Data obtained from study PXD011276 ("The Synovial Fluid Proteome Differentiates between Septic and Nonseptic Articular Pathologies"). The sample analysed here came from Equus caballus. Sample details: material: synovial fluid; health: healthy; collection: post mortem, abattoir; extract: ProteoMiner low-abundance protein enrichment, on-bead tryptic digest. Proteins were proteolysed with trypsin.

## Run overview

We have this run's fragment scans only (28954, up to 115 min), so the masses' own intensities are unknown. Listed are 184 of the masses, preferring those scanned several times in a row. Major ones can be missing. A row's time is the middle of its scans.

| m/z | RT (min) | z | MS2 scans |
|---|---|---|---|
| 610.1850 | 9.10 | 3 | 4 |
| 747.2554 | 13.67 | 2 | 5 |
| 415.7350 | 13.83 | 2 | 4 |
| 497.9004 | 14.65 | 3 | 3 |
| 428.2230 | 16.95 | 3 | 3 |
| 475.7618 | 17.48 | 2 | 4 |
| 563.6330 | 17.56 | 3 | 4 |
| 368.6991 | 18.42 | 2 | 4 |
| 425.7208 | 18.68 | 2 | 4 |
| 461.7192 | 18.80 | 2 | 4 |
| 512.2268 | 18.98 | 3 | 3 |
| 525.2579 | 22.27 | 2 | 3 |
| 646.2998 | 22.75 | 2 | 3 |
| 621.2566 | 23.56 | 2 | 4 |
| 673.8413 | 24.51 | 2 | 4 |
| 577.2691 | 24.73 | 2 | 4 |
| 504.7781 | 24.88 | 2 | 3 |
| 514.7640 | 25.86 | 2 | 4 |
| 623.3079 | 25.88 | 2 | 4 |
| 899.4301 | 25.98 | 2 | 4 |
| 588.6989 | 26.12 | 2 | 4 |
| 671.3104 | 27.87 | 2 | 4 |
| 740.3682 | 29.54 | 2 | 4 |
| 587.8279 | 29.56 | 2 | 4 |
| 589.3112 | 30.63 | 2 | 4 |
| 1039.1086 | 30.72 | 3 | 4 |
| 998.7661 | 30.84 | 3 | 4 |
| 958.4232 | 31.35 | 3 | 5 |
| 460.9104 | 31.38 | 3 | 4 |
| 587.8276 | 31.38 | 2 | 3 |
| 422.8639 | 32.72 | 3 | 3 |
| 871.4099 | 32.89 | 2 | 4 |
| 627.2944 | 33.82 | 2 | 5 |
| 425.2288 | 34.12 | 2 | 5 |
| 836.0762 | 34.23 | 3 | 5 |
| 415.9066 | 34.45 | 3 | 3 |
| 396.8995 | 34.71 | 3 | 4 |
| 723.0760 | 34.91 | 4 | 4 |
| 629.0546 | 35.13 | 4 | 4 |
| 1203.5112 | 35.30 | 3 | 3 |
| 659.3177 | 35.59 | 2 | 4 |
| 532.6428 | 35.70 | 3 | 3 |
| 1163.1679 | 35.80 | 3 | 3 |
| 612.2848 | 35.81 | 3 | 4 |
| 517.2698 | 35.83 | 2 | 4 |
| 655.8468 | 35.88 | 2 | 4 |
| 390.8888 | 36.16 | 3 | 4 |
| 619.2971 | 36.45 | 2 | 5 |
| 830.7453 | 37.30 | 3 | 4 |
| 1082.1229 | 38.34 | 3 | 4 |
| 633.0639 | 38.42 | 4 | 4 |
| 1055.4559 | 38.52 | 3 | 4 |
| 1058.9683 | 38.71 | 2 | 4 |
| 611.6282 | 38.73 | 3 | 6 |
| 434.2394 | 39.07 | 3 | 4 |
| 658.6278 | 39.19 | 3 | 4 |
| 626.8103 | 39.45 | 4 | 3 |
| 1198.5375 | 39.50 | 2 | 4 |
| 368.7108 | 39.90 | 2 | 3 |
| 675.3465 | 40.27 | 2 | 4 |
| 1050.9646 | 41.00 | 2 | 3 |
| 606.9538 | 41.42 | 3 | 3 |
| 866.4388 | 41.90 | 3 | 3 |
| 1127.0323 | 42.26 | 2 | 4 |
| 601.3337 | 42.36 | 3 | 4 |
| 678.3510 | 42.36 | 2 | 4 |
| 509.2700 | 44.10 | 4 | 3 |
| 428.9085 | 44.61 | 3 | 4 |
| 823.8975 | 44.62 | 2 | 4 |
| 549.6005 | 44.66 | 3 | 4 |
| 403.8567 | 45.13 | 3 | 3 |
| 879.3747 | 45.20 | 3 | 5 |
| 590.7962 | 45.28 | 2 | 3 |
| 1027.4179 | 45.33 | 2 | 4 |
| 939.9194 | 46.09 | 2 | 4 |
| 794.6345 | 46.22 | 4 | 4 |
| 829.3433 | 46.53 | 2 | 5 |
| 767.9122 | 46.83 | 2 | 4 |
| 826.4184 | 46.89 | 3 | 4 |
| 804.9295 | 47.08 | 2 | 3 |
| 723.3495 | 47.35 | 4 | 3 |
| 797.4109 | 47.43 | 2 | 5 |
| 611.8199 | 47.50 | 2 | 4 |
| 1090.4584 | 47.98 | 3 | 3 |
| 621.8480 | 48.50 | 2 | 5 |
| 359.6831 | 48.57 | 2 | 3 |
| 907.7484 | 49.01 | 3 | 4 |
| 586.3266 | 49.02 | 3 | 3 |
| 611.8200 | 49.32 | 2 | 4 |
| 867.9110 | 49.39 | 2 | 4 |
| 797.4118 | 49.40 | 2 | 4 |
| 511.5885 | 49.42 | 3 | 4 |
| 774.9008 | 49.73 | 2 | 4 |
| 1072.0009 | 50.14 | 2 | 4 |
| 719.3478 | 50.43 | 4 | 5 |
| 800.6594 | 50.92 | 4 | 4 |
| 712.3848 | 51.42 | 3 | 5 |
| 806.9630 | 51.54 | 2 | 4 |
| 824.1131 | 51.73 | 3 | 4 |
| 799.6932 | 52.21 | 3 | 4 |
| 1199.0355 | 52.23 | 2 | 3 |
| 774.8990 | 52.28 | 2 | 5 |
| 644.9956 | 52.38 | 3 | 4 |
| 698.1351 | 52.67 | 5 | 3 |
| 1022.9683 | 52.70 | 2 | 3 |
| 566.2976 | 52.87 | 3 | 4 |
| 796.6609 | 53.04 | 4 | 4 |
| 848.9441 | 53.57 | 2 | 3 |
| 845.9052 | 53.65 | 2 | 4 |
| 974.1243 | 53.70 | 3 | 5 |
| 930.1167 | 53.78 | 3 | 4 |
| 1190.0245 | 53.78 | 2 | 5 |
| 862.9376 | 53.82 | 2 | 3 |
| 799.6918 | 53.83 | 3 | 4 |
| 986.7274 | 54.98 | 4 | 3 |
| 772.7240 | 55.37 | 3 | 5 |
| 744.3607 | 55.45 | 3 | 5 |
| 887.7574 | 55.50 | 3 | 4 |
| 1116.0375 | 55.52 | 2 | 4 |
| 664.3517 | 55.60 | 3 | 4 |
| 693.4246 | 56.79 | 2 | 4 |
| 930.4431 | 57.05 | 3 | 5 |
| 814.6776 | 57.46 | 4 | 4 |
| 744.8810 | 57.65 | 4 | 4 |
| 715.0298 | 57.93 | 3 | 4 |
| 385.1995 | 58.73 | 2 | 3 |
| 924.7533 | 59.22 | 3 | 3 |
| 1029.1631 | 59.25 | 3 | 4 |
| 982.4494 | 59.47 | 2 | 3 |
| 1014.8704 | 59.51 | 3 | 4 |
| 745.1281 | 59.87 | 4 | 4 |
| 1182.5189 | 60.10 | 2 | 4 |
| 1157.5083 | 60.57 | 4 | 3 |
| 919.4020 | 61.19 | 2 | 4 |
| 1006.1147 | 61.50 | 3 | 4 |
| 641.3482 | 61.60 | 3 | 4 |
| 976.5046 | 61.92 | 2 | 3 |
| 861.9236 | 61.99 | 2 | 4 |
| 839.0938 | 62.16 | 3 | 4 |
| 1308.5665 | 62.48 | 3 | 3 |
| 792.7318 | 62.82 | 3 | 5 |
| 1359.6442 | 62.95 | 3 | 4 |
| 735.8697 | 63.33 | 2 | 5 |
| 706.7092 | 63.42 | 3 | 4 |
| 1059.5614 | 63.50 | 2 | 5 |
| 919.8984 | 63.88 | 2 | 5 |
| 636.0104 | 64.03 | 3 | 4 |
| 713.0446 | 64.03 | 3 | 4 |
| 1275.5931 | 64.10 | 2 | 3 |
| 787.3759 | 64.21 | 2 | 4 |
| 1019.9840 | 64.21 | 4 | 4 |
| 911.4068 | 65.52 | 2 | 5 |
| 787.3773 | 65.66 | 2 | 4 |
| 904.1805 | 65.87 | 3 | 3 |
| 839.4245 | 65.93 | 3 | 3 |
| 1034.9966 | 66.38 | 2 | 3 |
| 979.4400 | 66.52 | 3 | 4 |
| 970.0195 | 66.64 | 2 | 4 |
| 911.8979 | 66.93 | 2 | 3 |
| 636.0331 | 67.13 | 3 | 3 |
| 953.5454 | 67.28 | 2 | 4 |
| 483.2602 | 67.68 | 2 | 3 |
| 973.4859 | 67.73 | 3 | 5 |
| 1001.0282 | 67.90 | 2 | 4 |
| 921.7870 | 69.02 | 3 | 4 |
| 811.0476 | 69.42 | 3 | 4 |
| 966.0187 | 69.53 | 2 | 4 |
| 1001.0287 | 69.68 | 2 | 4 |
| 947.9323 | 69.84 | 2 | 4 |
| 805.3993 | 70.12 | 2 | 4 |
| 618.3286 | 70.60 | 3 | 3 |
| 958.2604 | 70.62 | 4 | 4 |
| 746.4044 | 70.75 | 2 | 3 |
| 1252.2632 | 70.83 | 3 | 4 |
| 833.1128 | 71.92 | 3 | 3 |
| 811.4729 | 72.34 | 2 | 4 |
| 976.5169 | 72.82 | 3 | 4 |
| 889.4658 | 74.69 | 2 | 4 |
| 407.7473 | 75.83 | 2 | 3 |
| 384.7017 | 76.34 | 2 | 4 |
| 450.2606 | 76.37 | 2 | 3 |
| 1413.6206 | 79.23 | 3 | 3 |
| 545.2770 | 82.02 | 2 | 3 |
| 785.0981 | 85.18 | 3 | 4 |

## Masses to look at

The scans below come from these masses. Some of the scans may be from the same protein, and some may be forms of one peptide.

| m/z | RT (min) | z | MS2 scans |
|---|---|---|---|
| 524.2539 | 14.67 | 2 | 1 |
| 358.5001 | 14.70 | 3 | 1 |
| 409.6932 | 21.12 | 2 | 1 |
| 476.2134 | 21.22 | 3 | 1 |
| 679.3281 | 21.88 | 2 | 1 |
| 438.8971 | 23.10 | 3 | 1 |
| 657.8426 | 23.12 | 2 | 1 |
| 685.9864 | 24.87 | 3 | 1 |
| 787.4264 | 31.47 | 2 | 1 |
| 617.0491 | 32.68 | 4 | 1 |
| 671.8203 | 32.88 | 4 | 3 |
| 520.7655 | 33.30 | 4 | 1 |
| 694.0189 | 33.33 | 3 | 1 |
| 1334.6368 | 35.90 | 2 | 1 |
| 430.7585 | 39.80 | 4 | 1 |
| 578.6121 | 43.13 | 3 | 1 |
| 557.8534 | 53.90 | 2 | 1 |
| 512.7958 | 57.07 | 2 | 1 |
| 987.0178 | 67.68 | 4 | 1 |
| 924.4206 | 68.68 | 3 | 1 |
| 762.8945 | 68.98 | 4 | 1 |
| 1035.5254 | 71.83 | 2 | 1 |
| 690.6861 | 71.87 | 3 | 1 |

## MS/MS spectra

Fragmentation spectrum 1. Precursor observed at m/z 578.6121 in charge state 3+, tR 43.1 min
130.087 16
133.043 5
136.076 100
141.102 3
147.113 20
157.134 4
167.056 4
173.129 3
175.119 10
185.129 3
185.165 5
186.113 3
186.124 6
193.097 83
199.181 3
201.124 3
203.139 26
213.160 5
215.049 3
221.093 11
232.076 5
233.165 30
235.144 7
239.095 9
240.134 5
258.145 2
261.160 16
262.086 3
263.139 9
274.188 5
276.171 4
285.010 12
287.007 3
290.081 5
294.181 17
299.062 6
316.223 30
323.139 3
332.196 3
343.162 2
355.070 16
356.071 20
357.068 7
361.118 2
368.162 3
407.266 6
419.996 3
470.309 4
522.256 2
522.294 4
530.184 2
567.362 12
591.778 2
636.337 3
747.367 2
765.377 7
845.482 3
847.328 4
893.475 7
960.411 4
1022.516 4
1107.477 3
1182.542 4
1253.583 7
Possible peptides:
  GYFLAC(+57.02)EKENDLFK (confidence 99%)
Peak annotations: y1-NH3 at 130.087, immonium C(cam) at 133.043, immonium Y at 136.076, y1 at 147.113, int(LA-CO) at 157.134, int(LA) at 185.129, a2 at 193.097, b2 at 221.093, int(AC(+57.02)) at 232.076, int(FL-CO) at 233.165, int(EK-H2O) at 240.134, int(EK) at 258.145, int(FL) at 261.160, int(C(+57.02)E-CO) at 262.086, y2-H2O at 276.171, int(C(+57.02)E) at 290.081, y2 at 294.181, int(FLA) at 332.196, int(NDL) at 343.162, int(AC(+57.02)E) at 361.118, b3 at 368.162, y3 at 407.266, y4 at 522.294, y9²⁺ at 591.778, y5 at 636.337, y6-H2O at 747.367, y6 at 765.377, y7 at 893.475, y8 at 1022.516, y9 at 1182.542, y10 at 1253.583

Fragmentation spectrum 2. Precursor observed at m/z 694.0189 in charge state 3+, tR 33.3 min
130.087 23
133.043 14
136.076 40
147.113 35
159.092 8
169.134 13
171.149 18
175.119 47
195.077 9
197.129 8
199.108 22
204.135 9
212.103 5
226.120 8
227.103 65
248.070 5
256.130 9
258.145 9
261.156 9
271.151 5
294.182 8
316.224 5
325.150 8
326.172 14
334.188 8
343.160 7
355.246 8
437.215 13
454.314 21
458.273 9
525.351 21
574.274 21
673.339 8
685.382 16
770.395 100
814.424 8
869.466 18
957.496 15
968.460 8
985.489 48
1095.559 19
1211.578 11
Possible peptides:
  RVVVAC(+57.02)EGNPEVPVHFDR (confidence 99%)
Peak annotations: immonium C(cam) at 133.043, int(VP-CO) at 169.134, y1 at 175.119, int(VP) at 197.129, int(PE-CO) at 199.108, int(NP) at 212.103, int(PE) at 227.103, int(PEV) at 326.172, b6-H2O²⁺ at 334.188, b3 at 355.246, y3 at 437.215, b4 at 454.314, b5 at 525.351, y4 at 574.274, y5 at 673.339, b6 at 685.382, y6 at 770.395, b7 at 814.424, y7 at 869.466, a9 at 957.496, b9-NH3 at 968.460, b9 at 985.489, y9 at 1095.559, b11 at 1211.578

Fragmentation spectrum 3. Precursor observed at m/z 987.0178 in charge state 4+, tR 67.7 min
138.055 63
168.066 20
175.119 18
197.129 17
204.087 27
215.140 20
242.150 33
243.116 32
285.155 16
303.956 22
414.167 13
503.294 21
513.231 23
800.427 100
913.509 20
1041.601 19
Possible peptides:
  AAVAASGLNTLLEGDGQFTLLAPTNEAFEKIPAETLNR picked at isotope +2 (confidence 40%)
  AAVAASGLN(+0.98)TLLEGDGQFTLLAPTNEAFEKIPAETLNR picked at isotope +1 (confidence 10%)
  AAVAASGLNTLLEGDGQFTLLAPTN(+0.98)EAFEKIPAETLNR picked at isotope +1 (confidence 5%)
Peak annotations (top candidate): y1 at 175.119, int(TL-H2O) at 197.129, int(TL) at 215.140, b3 at 242.150, int(GLN) at 285.155, y4 at 503.294, int(PTNEA) at 513.231, y7 at 800.427, y8 at 913.509, y9 at 1041.601

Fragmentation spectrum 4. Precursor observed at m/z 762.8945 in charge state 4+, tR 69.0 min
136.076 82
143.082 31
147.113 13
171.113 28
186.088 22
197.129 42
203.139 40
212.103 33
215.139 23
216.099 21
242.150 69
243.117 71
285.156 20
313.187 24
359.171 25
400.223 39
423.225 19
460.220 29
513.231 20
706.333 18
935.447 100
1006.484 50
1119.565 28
Possible peptides:
  AAVAASGLNTLLEGDGQFTLLAPTNEAFEK (confidence 90%)
Peak annotations: b2 at 143.082, y1 at 147.113, int(ASG) at 216.099, b3 at 242.150, int(GLN) at 285.156, b4 at 313.187, y3 at 423.225, int(PTNEA) at 513.231, y8 at 935.447, y9 at 1006.484, y10 at 1119.565

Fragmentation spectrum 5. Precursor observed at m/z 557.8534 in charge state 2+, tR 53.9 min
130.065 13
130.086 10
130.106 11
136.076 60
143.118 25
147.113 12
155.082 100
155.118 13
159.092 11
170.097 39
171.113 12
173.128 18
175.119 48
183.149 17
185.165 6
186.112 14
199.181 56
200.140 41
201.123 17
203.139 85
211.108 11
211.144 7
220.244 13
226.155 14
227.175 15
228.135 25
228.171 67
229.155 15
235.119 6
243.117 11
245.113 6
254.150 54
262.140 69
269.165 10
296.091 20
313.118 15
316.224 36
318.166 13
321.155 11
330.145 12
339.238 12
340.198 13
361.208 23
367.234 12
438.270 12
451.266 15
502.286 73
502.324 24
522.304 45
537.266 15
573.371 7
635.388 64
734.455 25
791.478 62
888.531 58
Possible peptides:
  LLPGVLALYR (confidence 99%)
Peak annotations: immonium Y at 136.076, y1 at 175.119, a2 at 199.181, b2 at 227.175, int(PGV) at 254.150, y2-NH3 at 321.155, int(LPGV) at 367.234, int(PGVLA) at 438.270, y3 at 451.266, y4 at 522.304, y5 at 635.388, y6 at 734.455, y7 at 791.478, y8 at 888.531

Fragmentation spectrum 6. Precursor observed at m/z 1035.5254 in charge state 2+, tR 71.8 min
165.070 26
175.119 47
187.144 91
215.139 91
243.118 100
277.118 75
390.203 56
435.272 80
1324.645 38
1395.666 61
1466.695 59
Possible peptides:
  TLFELAADSDVSTAVDLFR (confidence 90%)
Peak annotations: y1 at 175.119, a2 at 187.144, b2 at 215.139, int(FE) at 277.118, int(LFE) at 390.203, y3 at 435.272, y12 at 1324.645, y13 at 1395.666, y14 at 1466.695

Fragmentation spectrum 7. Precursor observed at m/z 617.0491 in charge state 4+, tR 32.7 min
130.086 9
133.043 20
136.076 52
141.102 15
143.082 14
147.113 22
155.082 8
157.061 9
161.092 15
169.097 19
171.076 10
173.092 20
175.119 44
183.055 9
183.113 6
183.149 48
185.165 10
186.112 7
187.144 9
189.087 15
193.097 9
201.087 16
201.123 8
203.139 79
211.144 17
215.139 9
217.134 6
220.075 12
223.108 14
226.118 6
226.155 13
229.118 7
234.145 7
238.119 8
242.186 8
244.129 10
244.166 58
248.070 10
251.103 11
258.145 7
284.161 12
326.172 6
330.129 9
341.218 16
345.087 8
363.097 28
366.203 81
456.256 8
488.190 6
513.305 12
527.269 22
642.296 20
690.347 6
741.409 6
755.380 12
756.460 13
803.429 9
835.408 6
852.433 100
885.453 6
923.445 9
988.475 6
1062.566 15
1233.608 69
Possible peptides:
  STLQDSHEYSSPAPLPLDQHSR (confidence 90%)
Peak annotations: immonium Y at 136.076, a2 at 161.092, b2-H2O at 171.076, y1 at 175.119, b2 at 189.087, b3-H2O at 284.161, int(PLD) at 326.172, y4 at 527.269, y5 at 642.296, y6 at 755.380, y7-NH3 at 835.408, y7 at 852.433, y9 at 1062.566

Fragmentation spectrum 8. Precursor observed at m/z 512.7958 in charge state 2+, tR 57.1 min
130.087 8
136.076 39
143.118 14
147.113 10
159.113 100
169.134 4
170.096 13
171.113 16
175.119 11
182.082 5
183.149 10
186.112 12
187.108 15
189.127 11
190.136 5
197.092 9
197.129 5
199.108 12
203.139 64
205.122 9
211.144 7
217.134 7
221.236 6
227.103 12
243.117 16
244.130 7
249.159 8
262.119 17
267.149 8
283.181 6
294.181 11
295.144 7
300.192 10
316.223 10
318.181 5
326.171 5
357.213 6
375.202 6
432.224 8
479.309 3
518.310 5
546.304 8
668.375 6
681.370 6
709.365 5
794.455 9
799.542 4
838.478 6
Possible peptides:
  SVGIFNIFK (confidence 98%)
Peak annotations: y1-NH3 at 130.087, y1 at 147.113, a2 at 159.113, b2 at 187.108, b3 at 244.130, y2 at 294.181, int(GIF) at 318.181, b4 at 357.213, int(IFN) at 375.202, int(GIFN) at 432.224, y5 at 668.375, y7 at 838.478

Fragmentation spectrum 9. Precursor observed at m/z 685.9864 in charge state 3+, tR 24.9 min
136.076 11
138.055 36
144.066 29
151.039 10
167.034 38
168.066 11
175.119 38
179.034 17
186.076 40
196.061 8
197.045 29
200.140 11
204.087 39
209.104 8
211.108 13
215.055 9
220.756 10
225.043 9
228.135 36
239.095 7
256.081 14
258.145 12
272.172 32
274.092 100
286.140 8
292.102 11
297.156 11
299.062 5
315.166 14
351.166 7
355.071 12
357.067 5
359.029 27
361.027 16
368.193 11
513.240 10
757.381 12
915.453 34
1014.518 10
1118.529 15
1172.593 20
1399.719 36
Possible peptides:
  VQSAVGTGPTTEPR with O-linked sugar of composition HexNAc1Hex1NeuAc1 (+656.228 Da); the site is not settled (confidence 90%)
Peak annotations: oxonium HexNAc fragment at 138.055, oxonium HexNAc fragment at 144.066, oxonium HexNAc-2H2O at 168.066, y1 at 175.119, oxonium HexNAc-H2O at 186.076, a2 at 200.140, oxonium HexNAc at 204.087, b2-NH3 at 211.108, b2 at 228.135, int(SAV) at 258.145, y2 at 272.172, oxonium NeuAc-H2O at 274.092, oxonium NeuAc at 292.102, b3-H2O at 297.156, b3 at 315.166, b4-H2O at 368.193, y7 at 757.381, y9 at 915.453, y10 at 1014.518, y12 at 1172.593, Y0 at 1399.719

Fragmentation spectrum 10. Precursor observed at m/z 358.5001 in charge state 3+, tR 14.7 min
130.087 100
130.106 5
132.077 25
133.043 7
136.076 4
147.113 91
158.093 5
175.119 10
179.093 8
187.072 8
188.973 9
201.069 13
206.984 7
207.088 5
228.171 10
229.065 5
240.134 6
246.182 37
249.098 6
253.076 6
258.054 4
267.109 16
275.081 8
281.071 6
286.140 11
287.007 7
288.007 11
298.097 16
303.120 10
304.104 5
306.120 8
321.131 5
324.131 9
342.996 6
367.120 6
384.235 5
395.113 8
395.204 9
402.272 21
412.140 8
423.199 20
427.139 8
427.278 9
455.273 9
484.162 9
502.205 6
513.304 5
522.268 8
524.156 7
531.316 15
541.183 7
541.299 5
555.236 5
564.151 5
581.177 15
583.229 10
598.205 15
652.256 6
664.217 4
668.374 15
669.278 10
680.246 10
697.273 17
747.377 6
Possible peptides:
  MNC(+57.02)HEGVVK (confidence 99%)
Peak annotations: y1-NH3 at 130.087, immonium C(cam) at 133.043, y1 at 147.113, y2-H2O at 228.171, b2-NH3 at 229.065, y2 at 246.182, int(EGV) at 286.140, int(HEG-H2O) at 306.120, int(HEG) at 324.131, y4 at 402.272, int(NC(+57.02)H) at 412.140, int(HEGV) at 423.199, int(C(+57.02)HE) at 427.139, int(C(+57.02)HEG) at 484.162, y5-H2O at 513.304, y5 at 531.316, int(NC(+57.02)HE) at 541.183, y6 at 668.374

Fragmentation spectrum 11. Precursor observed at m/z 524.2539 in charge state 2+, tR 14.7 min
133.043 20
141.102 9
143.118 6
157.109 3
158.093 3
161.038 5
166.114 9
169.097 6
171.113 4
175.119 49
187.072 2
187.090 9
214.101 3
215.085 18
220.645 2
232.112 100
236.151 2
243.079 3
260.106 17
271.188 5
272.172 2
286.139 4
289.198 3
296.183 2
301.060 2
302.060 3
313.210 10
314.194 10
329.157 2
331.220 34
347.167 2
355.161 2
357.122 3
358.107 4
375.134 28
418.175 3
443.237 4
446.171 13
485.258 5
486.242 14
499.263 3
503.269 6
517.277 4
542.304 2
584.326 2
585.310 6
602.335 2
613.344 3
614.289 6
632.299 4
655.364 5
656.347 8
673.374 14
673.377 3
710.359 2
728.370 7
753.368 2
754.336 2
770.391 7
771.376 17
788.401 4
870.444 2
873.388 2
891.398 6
Possible peptides:
  C(+57.02)VDAVGDRR (confidence 99%)
Peak annotations: a1 at 133.043, int(AV-CO) at 143.118, y1-H2O at 157.109, y1-NH3 at 158.093, int(AV) at 171.113, y1 at 175.119, int(DA) at 187.072, a2 at 232.112, b2 at 260.106, int(VDA) at 286.139, y2-H2O at 313.210, y2-NH3 at 314.194, int(GDR) at 329.157, y2 at 331.220, b3-H2O at 357.122, b3 at 375.134, a4 at 418.175, b4 at 446.171, y4-H2O at 485.258, y4-NH3 at 486.242, y4 at 503.269, y5-H2O at 584.326, y5-NH3 at 585.310, y5 at 602.335, y6-H2O at 655.364, y6-NH3 at 656.347, y6 at 673.374, y7-H2O at 770.391, y7-NH3 at 771.376, y7 at 788.401, y8-NH3 at 870.444, b8 at 873.388

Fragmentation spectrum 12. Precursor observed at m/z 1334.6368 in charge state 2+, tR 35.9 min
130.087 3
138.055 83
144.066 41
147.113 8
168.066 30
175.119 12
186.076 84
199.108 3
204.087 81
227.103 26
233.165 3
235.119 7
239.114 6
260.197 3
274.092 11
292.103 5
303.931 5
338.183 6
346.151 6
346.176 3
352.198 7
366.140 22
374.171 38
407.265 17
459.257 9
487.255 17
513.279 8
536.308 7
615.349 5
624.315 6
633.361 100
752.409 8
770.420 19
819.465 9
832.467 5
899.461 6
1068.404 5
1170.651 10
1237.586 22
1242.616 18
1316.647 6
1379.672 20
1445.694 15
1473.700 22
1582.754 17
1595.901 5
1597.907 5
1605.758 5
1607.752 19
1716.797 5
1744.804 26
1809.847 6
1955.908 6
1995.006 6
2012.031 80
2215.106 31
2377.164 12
Possible peptides:
  ASPTRPSSMVVEHPEFLK + O-linked sugar of composition HexNAc1Hex1NeuAc1 (+656.228 Da) (site open) (confidence 90%)
Peak annotations: y1-NH3 at 130.087, oxonium HexNAc fragment at 138.055, oxonium HexNAc fragment at 144.066, y1 at 147.113, oxonium HexNAc-2H2O at 168.066, oxonium HexNAc-H2O at 186.076, int(PT) at 199.108, oxonium HexNAc at 204.087, int(PE) at 227.103, int(HP) at 235.119, y2 at 260.197, oxonium NeuAc-H2O at 274.092, oxonium NeuAc at 292.103, oxonium HexHexNAc at 366.140, int(PEF) at 374.171, y3 at 407.265, int(PEFL) at 487.255, b5 at 513.279, y4 at 536.308, y5-H2O at 615.349, y5 at 633.361, y6-H2O at 752.409, y6 at 770.420, y7 at 899.461, b12 at 1242.616, b13 at 1379.672, b15 at 1605.758, Y0 at 2012.031, Y1 at 2215.106

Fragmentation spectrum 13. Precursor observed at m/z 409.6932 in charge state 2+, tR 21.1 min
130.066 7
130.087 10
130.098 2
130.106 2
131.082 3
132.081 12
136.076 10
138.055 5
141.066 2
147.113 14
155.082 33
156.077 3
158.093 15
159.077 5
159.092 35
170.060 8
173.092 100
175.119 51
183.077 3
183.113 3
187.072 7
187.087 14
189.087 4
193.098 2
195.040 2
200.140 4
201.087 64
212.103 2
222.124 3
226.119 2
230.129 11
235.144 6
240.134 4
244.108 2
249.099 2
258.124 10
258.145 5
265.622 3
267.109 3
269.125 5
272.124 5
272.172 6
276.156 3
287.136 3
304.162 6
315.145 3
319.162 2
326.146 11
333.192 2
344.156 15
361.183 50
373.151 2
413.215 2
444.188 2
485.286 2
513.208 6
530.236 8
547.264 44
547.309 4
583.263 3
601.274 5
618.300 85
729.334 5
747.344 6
Possible peptides:
  AEAWGER (confidence 99%)
Peak annotations: y1-NH3 at 158.093, int(GE-CO) at 159.077, immonium W at 159.092, a2 at 173.092, y1 at 175.119, b2-H2O at 183.077, int(GE) at 187.072, b2 at 201.087, int(AW-CO) at 230.129, int(WG) at 244.108, int(AW) at 258.124, y4-NH3²⁺ at 265.622, b3 at 272.124, y2-NH3 at 287.136, y2 at 304.162, int(AWG) at 315.145, y3-NH3 at 344.156, y3 at 361.183, int(WGE) at 373.151, int(EAWG) at 444.188, y4-NH3 at 530.236, y4 at 547.264, y5-NH3 at 601.274, y5 at 618.300, y6-H2O at 729.334, y6 at 747.344

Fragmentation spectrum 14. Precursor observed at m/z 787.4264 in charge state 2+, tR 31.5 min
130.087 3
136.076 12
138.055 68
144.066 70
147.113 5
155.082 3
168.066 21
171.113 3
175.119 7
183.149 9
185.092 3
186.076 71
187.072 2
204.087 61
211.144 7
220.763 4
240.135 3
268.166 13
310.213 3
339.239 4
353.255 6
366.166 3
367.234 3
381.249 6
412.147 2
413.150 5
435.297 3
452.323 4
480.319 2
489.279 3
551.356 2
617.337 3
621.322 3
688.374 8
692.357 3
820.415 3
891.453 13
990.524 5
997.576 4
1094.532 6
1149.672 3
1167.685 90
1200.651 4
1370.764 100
Possible peptides:
  LGPLVAQAAT(+406.16)AR (confidence 90%)
Peak annotations: oxonium HexNAc fragment at 138.055, oxonium HexNAc fragment at 144.066, int(GP) at 155.082, oxonium HexNAc-2H2O at 168.066, b2 at 171.113, y1 at 175.119, int(PL-CO) at 183.149, oxonium HexNAc-H2O at 186.076, oxonium HexNAc at 204.087, int(PL) at 211.144, b3 at 268.166, int(PLV) at 310.213, a4 at 353.255, int(GPLV) at 367.234, b4 at 381.249, a5 at 452.323, b5 at 480.319, y5 at 489.279, b6 at 551.356, y6 at 617.337, y7 at 688.374, y10 at 997.576, Y0 at 1167.685, Y1 at 1370.764

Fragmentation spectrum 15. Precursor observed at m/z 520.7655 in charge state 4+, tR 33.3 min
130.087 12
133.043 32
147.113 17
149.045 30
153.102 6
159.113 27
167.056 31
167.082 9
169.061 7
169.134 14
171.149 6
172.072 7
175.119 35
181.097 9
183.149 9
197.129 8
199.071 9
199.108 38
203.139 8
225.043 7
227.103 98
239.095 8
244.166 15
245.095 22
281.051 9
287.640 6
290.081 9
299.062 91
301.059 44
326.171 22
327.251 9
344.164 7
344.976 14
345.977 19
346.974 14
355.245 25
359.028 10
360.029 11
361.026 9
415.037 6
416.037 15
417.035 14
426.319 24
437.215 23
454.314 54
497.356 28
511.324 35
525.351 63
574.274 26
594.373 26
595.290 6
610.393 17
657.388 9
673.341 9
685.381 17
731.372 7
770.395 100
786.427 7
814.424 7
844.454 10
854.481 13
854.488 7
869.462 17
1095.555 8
Same neutral mass as scan 2, in a different charge state and at about the same time. Shared peaks include that scan's b7, y1, y3, y4, y5, y6, y7 and y9.
Possible peptides:
  RVVVAC(+57.02)EGNPEVPVHFDR (confidence 99%)
Peak annotations: immonium C(cam) at 133.043, y1 at 175.119, y4²⁺ at 287.640, int(PEV) at 326.171, a3 at 327.251, b3 at 355.245, a4 at 426.319, y3 at 437.215, b4 at 454.314, a5 at 497.356, b5 at 525.351, y4 at 574.274, a6 at 657.388, y5 at 673.341, b6 at 685.381, y6 at 770.395, a7 at 786.427, b7 at 814.424, y7 at 869.462, y9 at 1095.555

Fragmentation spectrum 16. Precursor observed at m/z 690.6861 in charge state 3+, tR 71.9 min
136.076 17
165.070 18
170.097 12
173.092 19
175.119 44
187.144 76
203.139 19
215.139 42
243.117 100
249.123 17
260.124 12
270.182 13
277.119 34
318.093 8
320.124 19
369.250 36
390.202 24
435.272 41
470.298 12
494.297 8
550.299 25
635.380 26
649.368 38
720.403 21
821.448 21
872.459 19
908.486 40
Same neutral mass as scan 6, in a different charge state and at about the same time. The peaks in common include scan 6's b2, y1 and y3.
Possible peptides:
  TLFELAADSDVSTAVDLFR (confidence 90%)
Peak annotations: int(TA) at 173.092, y1 at 175.119, a2 at 187.144, b2 at 215.139, int(FE-CO) at 249.123, int(STA) at 260.124, int(FE) at 277.119, int(DSD) at 318.093, int(LFE) at 390.202, y3 at 435.272, y4 at 550.299, y5 at 649.368, y6 at 720.403, y7 at 821.448, y8 at 908.486

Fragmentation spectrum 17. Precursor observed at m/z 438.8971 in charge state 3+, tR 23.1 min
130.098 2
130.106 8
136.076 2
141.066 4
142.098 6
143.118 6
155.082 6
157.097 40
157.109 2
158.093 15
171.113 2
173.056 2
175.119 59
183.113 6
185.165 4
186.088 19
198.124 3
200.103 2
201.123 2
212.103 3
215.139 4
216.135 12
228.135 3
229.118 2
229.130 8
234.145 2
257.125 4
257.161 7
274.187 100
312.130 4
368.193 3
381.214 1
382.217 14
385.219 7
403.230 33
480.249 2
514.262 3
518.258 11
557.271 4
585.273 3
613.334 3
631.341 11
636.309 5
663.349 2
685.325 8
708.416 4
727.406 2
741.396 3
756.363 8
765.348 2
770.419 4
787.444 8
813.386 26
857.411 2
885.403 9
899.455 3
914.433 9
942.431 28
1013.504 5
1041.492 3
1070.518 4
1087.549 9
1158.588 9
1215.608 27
Possible peptides:
  VGAGAGDRLDEVR (confidence 99%)
Peak annotations: b2 at 157.097, y1-H2O at 157.109, y1-NH3 at 158.093, int(GD) at 173.056, y1 at 175.119, int(GAG) at 186.088, int(AGA) at 200.103, int(LD-CO) at 201.123, b3 at 228.135, int(LD) at 229.118, int(GAGA) at 257.125, y2-NH3 at 257.161, y2 at 274.187, y3-H2O at 385.219, y3 at 403.230, y8²⁺ at 480.249, int(RLDE) at 514.262, y4 at 518.258, y5-H2O at 613.334, y5 at 631.341, y6-NH3 at 770.419, y6 at 787.444, y9-NH3 at 1013.504, b11 at 1041.492, y10-NH3 at 1070.518, y10 at 1087.549, y11 at 1158.588, y12 at 1215.608

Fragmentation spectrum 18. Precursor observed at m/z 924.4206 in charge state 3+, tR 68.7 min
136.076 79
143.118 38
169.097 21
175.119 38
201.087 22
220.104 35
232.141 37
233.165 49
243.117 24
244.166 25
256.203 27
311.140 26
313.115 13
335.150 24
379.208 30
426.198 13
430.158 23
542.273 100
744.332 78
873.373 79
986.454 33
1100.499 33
Possible peptides:
  FIDNTLYFVAENDENLESDYFGR (confidence 90%)
Peak annotations: immonium Y at 136.076, y1 at 175.119, int(AE) at 201.087, y2 at 232.141, a2 at 233.165, int(YF) at 311.140, y3 at 379.208, int(AEND) at 430.158, y4 at 542.273, y6 at 744.332, y7 at 873.373, y8 at 986.454, y9 at 1100.499

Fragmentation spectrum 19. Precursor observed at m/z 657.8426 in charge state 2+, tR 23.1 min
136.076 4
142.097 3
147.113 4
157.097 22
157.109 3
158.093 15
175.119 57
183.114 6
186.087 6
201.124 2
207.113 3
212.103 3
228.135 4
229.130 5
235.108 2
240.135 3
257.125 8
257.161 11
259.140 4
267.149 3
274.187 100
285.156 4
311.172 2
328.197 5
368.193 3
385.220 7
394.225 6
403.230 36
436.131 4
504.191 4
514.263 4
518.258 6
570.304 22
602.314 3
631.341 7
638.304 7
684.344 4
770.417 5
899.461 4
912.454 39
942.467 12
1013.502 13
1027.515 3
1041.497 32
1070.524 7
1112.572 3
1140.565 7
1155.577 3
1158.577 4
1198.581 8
The same neutral mass as scan 17, in a different charge state and at about the same time. The peaks in common include that scan's b3, b11, y1, y2, y3, y4, y5 and y11.
Possible peptides:
  VGAGAGDRLDEVR (confidence 99%)
Peak annotations: b2 at 157.097, y1-H2O at 157.109, y1-NH3 at 158.093, y1 at 175.119, int(GAG) at 186.087, b3 at 228.135, int(GAGA) at 257.125, y2-NH3 at 257.161, b4-H2O at 267.149, y2 at 274.187, b4 at 285.156, y3-H2O at 385.220, y6²⁺ at 394.225, y3 at 403.230, int(RLDE) at 514.263, y4 at 518.258, y5 at 631.341, b8 at 684.344, y6-NH3 at 770.417, b10 at 912.454, y8-NH3 at 942.467, y9-NH3 at 1013.502, b11 at 1041.497, y10-NH3 at 1070.524, a12 at 1112.572, b12 at 1140.565, y11 at 1158.577, y12-NH3 at 1198.581

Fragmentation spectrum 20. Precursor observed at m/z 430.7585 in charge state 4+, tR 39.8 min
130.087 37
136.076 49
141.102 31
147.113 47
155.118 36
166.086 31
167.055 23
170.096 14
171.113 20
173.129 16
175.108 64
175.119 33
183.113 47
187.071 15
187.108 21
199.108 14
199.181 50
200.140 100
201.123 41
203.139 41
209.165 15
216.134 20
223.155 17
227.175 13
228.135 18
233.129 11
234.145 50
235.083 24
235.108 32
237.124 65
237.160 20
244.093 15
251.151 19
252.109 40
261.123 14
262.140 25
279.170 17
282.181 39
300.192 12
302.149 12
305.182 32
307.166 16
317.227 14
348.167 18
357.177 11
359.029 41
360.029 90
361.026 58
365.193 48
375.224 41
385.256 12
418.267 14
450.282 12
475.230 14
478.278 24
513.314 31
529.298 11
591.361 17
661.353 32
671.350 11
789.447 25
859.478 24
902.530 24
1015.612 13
Possible peptides:
  NLLLNHIIKDQLASK (confidence 99%)
Peak annotations: y1-NH3 at 130.087, y1 at 147.113, a2 at 200.140, y4-NH3²⁺ at 201.123, y2-H2O at 216.134, b2 at 228.135, y2 at 234.145, y3 at 305.182, int(DQL) at 357.177, int(LNH) at 365.193, y4 at 418.267, int(LLNH) at 478.278, y5-NH3 at 529.298, y6 at 661.353, y7 at 789.447, y8 at 902.530, y9 at 1015.612

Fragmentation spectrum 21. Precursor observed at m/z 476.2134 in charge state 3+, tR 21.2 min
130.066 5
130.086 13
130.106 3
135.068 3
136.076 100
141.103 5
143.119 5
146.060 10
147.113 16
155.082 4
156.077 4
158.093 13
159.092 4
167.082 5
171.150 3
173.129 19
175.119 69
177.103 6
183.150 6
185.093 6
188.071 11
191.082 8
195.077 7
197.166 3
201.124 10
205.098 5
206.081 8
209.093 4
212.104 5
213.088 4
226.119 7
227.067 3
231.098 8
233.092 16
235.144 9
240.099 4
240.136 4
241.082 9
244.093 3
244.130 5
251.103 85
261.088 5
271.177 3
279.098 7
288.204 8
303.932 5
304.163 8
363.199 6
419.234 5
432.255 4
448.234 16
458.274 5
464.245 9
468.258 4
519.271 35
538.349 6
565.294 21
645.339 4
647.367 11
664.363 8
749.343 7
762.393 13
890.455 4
Possible peptides:
  DYEEQDKAC(+57.02)IR (confidence 99%)
Peak annotations: immonium Y at 136.076, y1-NH3 at 158.093, y1 at 175.119, int(QD) at 244.093, int(DK) at 244.130, a2 at 251.103, b2-H2O at 261.088, y2-NH3 at 271.177, b2 at 279.098, y2 at 288.204, y3 at 448.234, y4 at 519.271, y5 at 647.367, y6 at 762.393, y7 at 890.455

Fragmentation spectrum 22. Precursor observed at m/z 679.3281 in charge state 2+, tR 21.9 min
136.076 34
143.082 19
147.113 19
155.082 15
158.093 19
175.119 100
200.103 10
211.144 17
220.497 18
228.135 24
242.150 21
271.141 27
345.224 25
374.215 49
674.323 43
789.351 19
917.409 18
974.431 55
Possible peptides:
  AAAGLGGADGGADGAAR (confidence 99%)
Peak annotations: b2 at 143.082, y1-NH3 at 158.093, y1 at 175.119, int(AAG) at 200.103, int(GLG) at 228.135, int(AGL) at 242.150, b4 at 271.141, y4 at 374.215, y8 at 674.323, y9 at 789.351, y11 at 917.409, y12 at 974.431

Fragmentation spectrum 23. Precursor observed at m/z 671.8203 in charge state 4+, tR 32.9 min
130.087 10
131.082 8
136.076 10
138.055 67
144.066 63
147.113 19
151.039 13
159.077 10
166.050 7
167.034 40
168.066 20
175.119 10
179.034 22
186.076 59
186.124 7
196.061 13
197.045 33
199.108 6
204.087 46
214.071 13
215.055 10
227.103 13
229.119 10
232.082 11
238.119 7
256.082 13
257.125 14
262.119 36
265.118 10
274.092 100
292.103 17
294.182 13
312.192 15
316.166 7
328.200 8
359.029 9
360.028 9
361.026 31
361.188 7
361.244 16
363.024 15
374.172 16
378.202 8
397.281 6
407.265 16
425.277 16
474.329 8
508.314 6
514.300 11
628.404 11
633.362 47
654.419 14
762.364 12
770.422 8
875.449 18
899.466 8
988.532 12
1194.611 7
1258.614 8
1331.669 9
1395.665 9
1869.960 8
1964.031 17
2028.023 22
Possible peptides:
  ASPTRPSSM(+15.99)VVEHPEFLK, carrying O-linked sugar of composition HexNAc1Hex1NeuAc1 (+656.228 Da) at an undetermined site (confidence 90%)
Peak annotations: y1-NH3 at 130.087, a2 at 131.082, oxonium HexNAc fragment at 138.055, oxonium HexNAc fragment at 144.066, y1 at 147.113, b2 at 159.077, oxonium HexNAc-2H2O at 168.066, oxonium HexNAc-H2O at 186.076, int(PT) at 199.108, oxonium HexNAc at 204.087, int(PE) at 227.103, int(VE) at 229.119, b3-H2O at 238.119, oxonium NeuAc-H2O at 274.092, oxonium NeuAc at 292.103, int(PEF) at 374.172, y3 at 407.265, y5 at 633.362, y6 at 770.422, y7 at 899.466, b12-CH4SO at 1194.611, b12 at 1258.614, y11 at 1331.669, b13 at 1395.665, y16 at 1869.960, Y0 at 2028.023

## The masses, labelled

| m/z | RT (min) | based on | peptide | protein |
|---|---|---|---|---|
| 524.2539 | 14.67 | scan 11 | C(+57.02)VDAVGDRR | C9 |
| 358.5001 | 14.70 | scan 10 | MNC(+57.02)HEGVVK | RNASE4 |
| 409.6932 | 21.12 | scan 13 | AEAWGER | APOE |
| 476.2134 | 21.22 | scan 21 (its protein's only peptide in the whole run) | DYEEQDKAC(+57.02)IR | CSF1 (rests on one peptide) |
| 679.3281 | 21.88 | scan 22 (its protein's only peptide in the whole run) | AAAGLGGADGGADGAAR | RUFY1 (rests on one peptide) |
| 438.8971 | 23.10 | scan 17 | VGAGAGDRLDEVR | APOE |
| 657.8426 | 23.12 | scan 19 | VGAGAGDRLDEVR | APOE |
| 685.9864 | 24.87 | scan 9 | VQSAVGTGPTTEPR and O-linked sugar of composition HexNAc1Hex1NeuAc1 (+656.228 Da), position not fixed by the fragments | APOE |
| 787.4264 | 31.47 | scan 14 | LGPLVAQAAT(+406.16)AR | APOE |
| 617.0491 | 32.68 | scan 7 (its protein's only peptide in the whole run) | STLQDSHEYSSPAPLPLDQHSR | LPXN (rests on one peptide) |
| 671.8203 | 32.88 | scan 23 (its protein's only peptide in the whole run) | ASPTRPSSM(+15.99)VVEHPEFLK and O-linked sugar of composition HexNAc1Hex1NeuAc1 (+656.228 Da), position not fixed by the fragments | GSN (rests on one peptide) |
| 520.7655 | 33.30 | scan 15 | RVVVAC(+57.02)EGNPEVPVHFDR | RNASE4 |
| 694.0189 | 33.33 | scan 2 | RVVVAC(+57.02)EGNPEVPVHFDR | RNASE4 |
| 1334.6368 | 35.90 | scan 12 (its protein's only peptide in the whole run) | ASPTRPSSMVVEHPEFLK with O-linked sugar of composition HexNAc1Hex1NeuAc1 (+656.228 Da); the site is not settled | GSN (rests on one peptide) |
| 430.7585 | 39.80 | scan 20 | NLLLNHIIKDQLASK | TGFBI |
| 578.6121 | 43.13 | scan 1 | GYFLAC(+57.02)EKENDLFK | IL18 |
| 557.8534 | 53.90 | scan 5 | LLPGVLALYR | MROH1 |
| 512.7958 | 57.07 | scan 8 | SVGIFNIFK | MROH1 |
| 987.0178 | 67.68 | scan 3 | AAVAASGLNTLLEGDGQFTLLAPTNEAFEKIPAETLNR picked at isotope +2 (only a guess) | TGFBI, if the peptide is right |
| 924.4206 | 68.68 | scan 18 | FIDNTLYFVAENDENLESDYFGR | IL18 |
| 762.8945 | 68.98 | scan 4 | AAVAASGLNTLLEGDGQFTLLAPTNEAFEK | TGFBI |
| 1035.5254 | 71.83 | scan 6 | TLFELAADSDVSTAVDLFR | TGFBI |
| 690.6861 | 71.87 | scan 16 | TLFELAADSDVSTAVDLFR | TGFBI |

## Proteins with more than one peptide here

- Scans 1 and 18: 2 peptides of Interleukin-18 (IL18, Q9XSQ7). These scans cover residues 18-40 and 158-171 of its 193 residues.
- Scans 2, 10 and 15: 2 peptides of Ribonuclease 4 (RNASE4, W0UVF5). These scans cover residues 97-105 and 130-147 of its 147 residues.
- Scans 4, 6, 16 and 20: 3 peptides of Transforming growth factor-beta-induced protein ig-h3 (TGFBI, F6UMQ4). These scans cover residues 258-287, 378-396 and 433-447 of its 734 residues. Scan 3 may belong here too.
- Scans 5 and 8: 2 peptides of Maestro heat like repeat family member 1 (MROH1, A0A9L0QY36). These scans cover residues 266-275 and 717-725 of its 1654 residues.
- Scans 9, 13, 14, 17 and 19: 4 peptides of Apolipoprotein E (APOE, F6VBP9). These scans cover residues 196-207, 218-224, 232-244 and 287-300 of its 303 residues.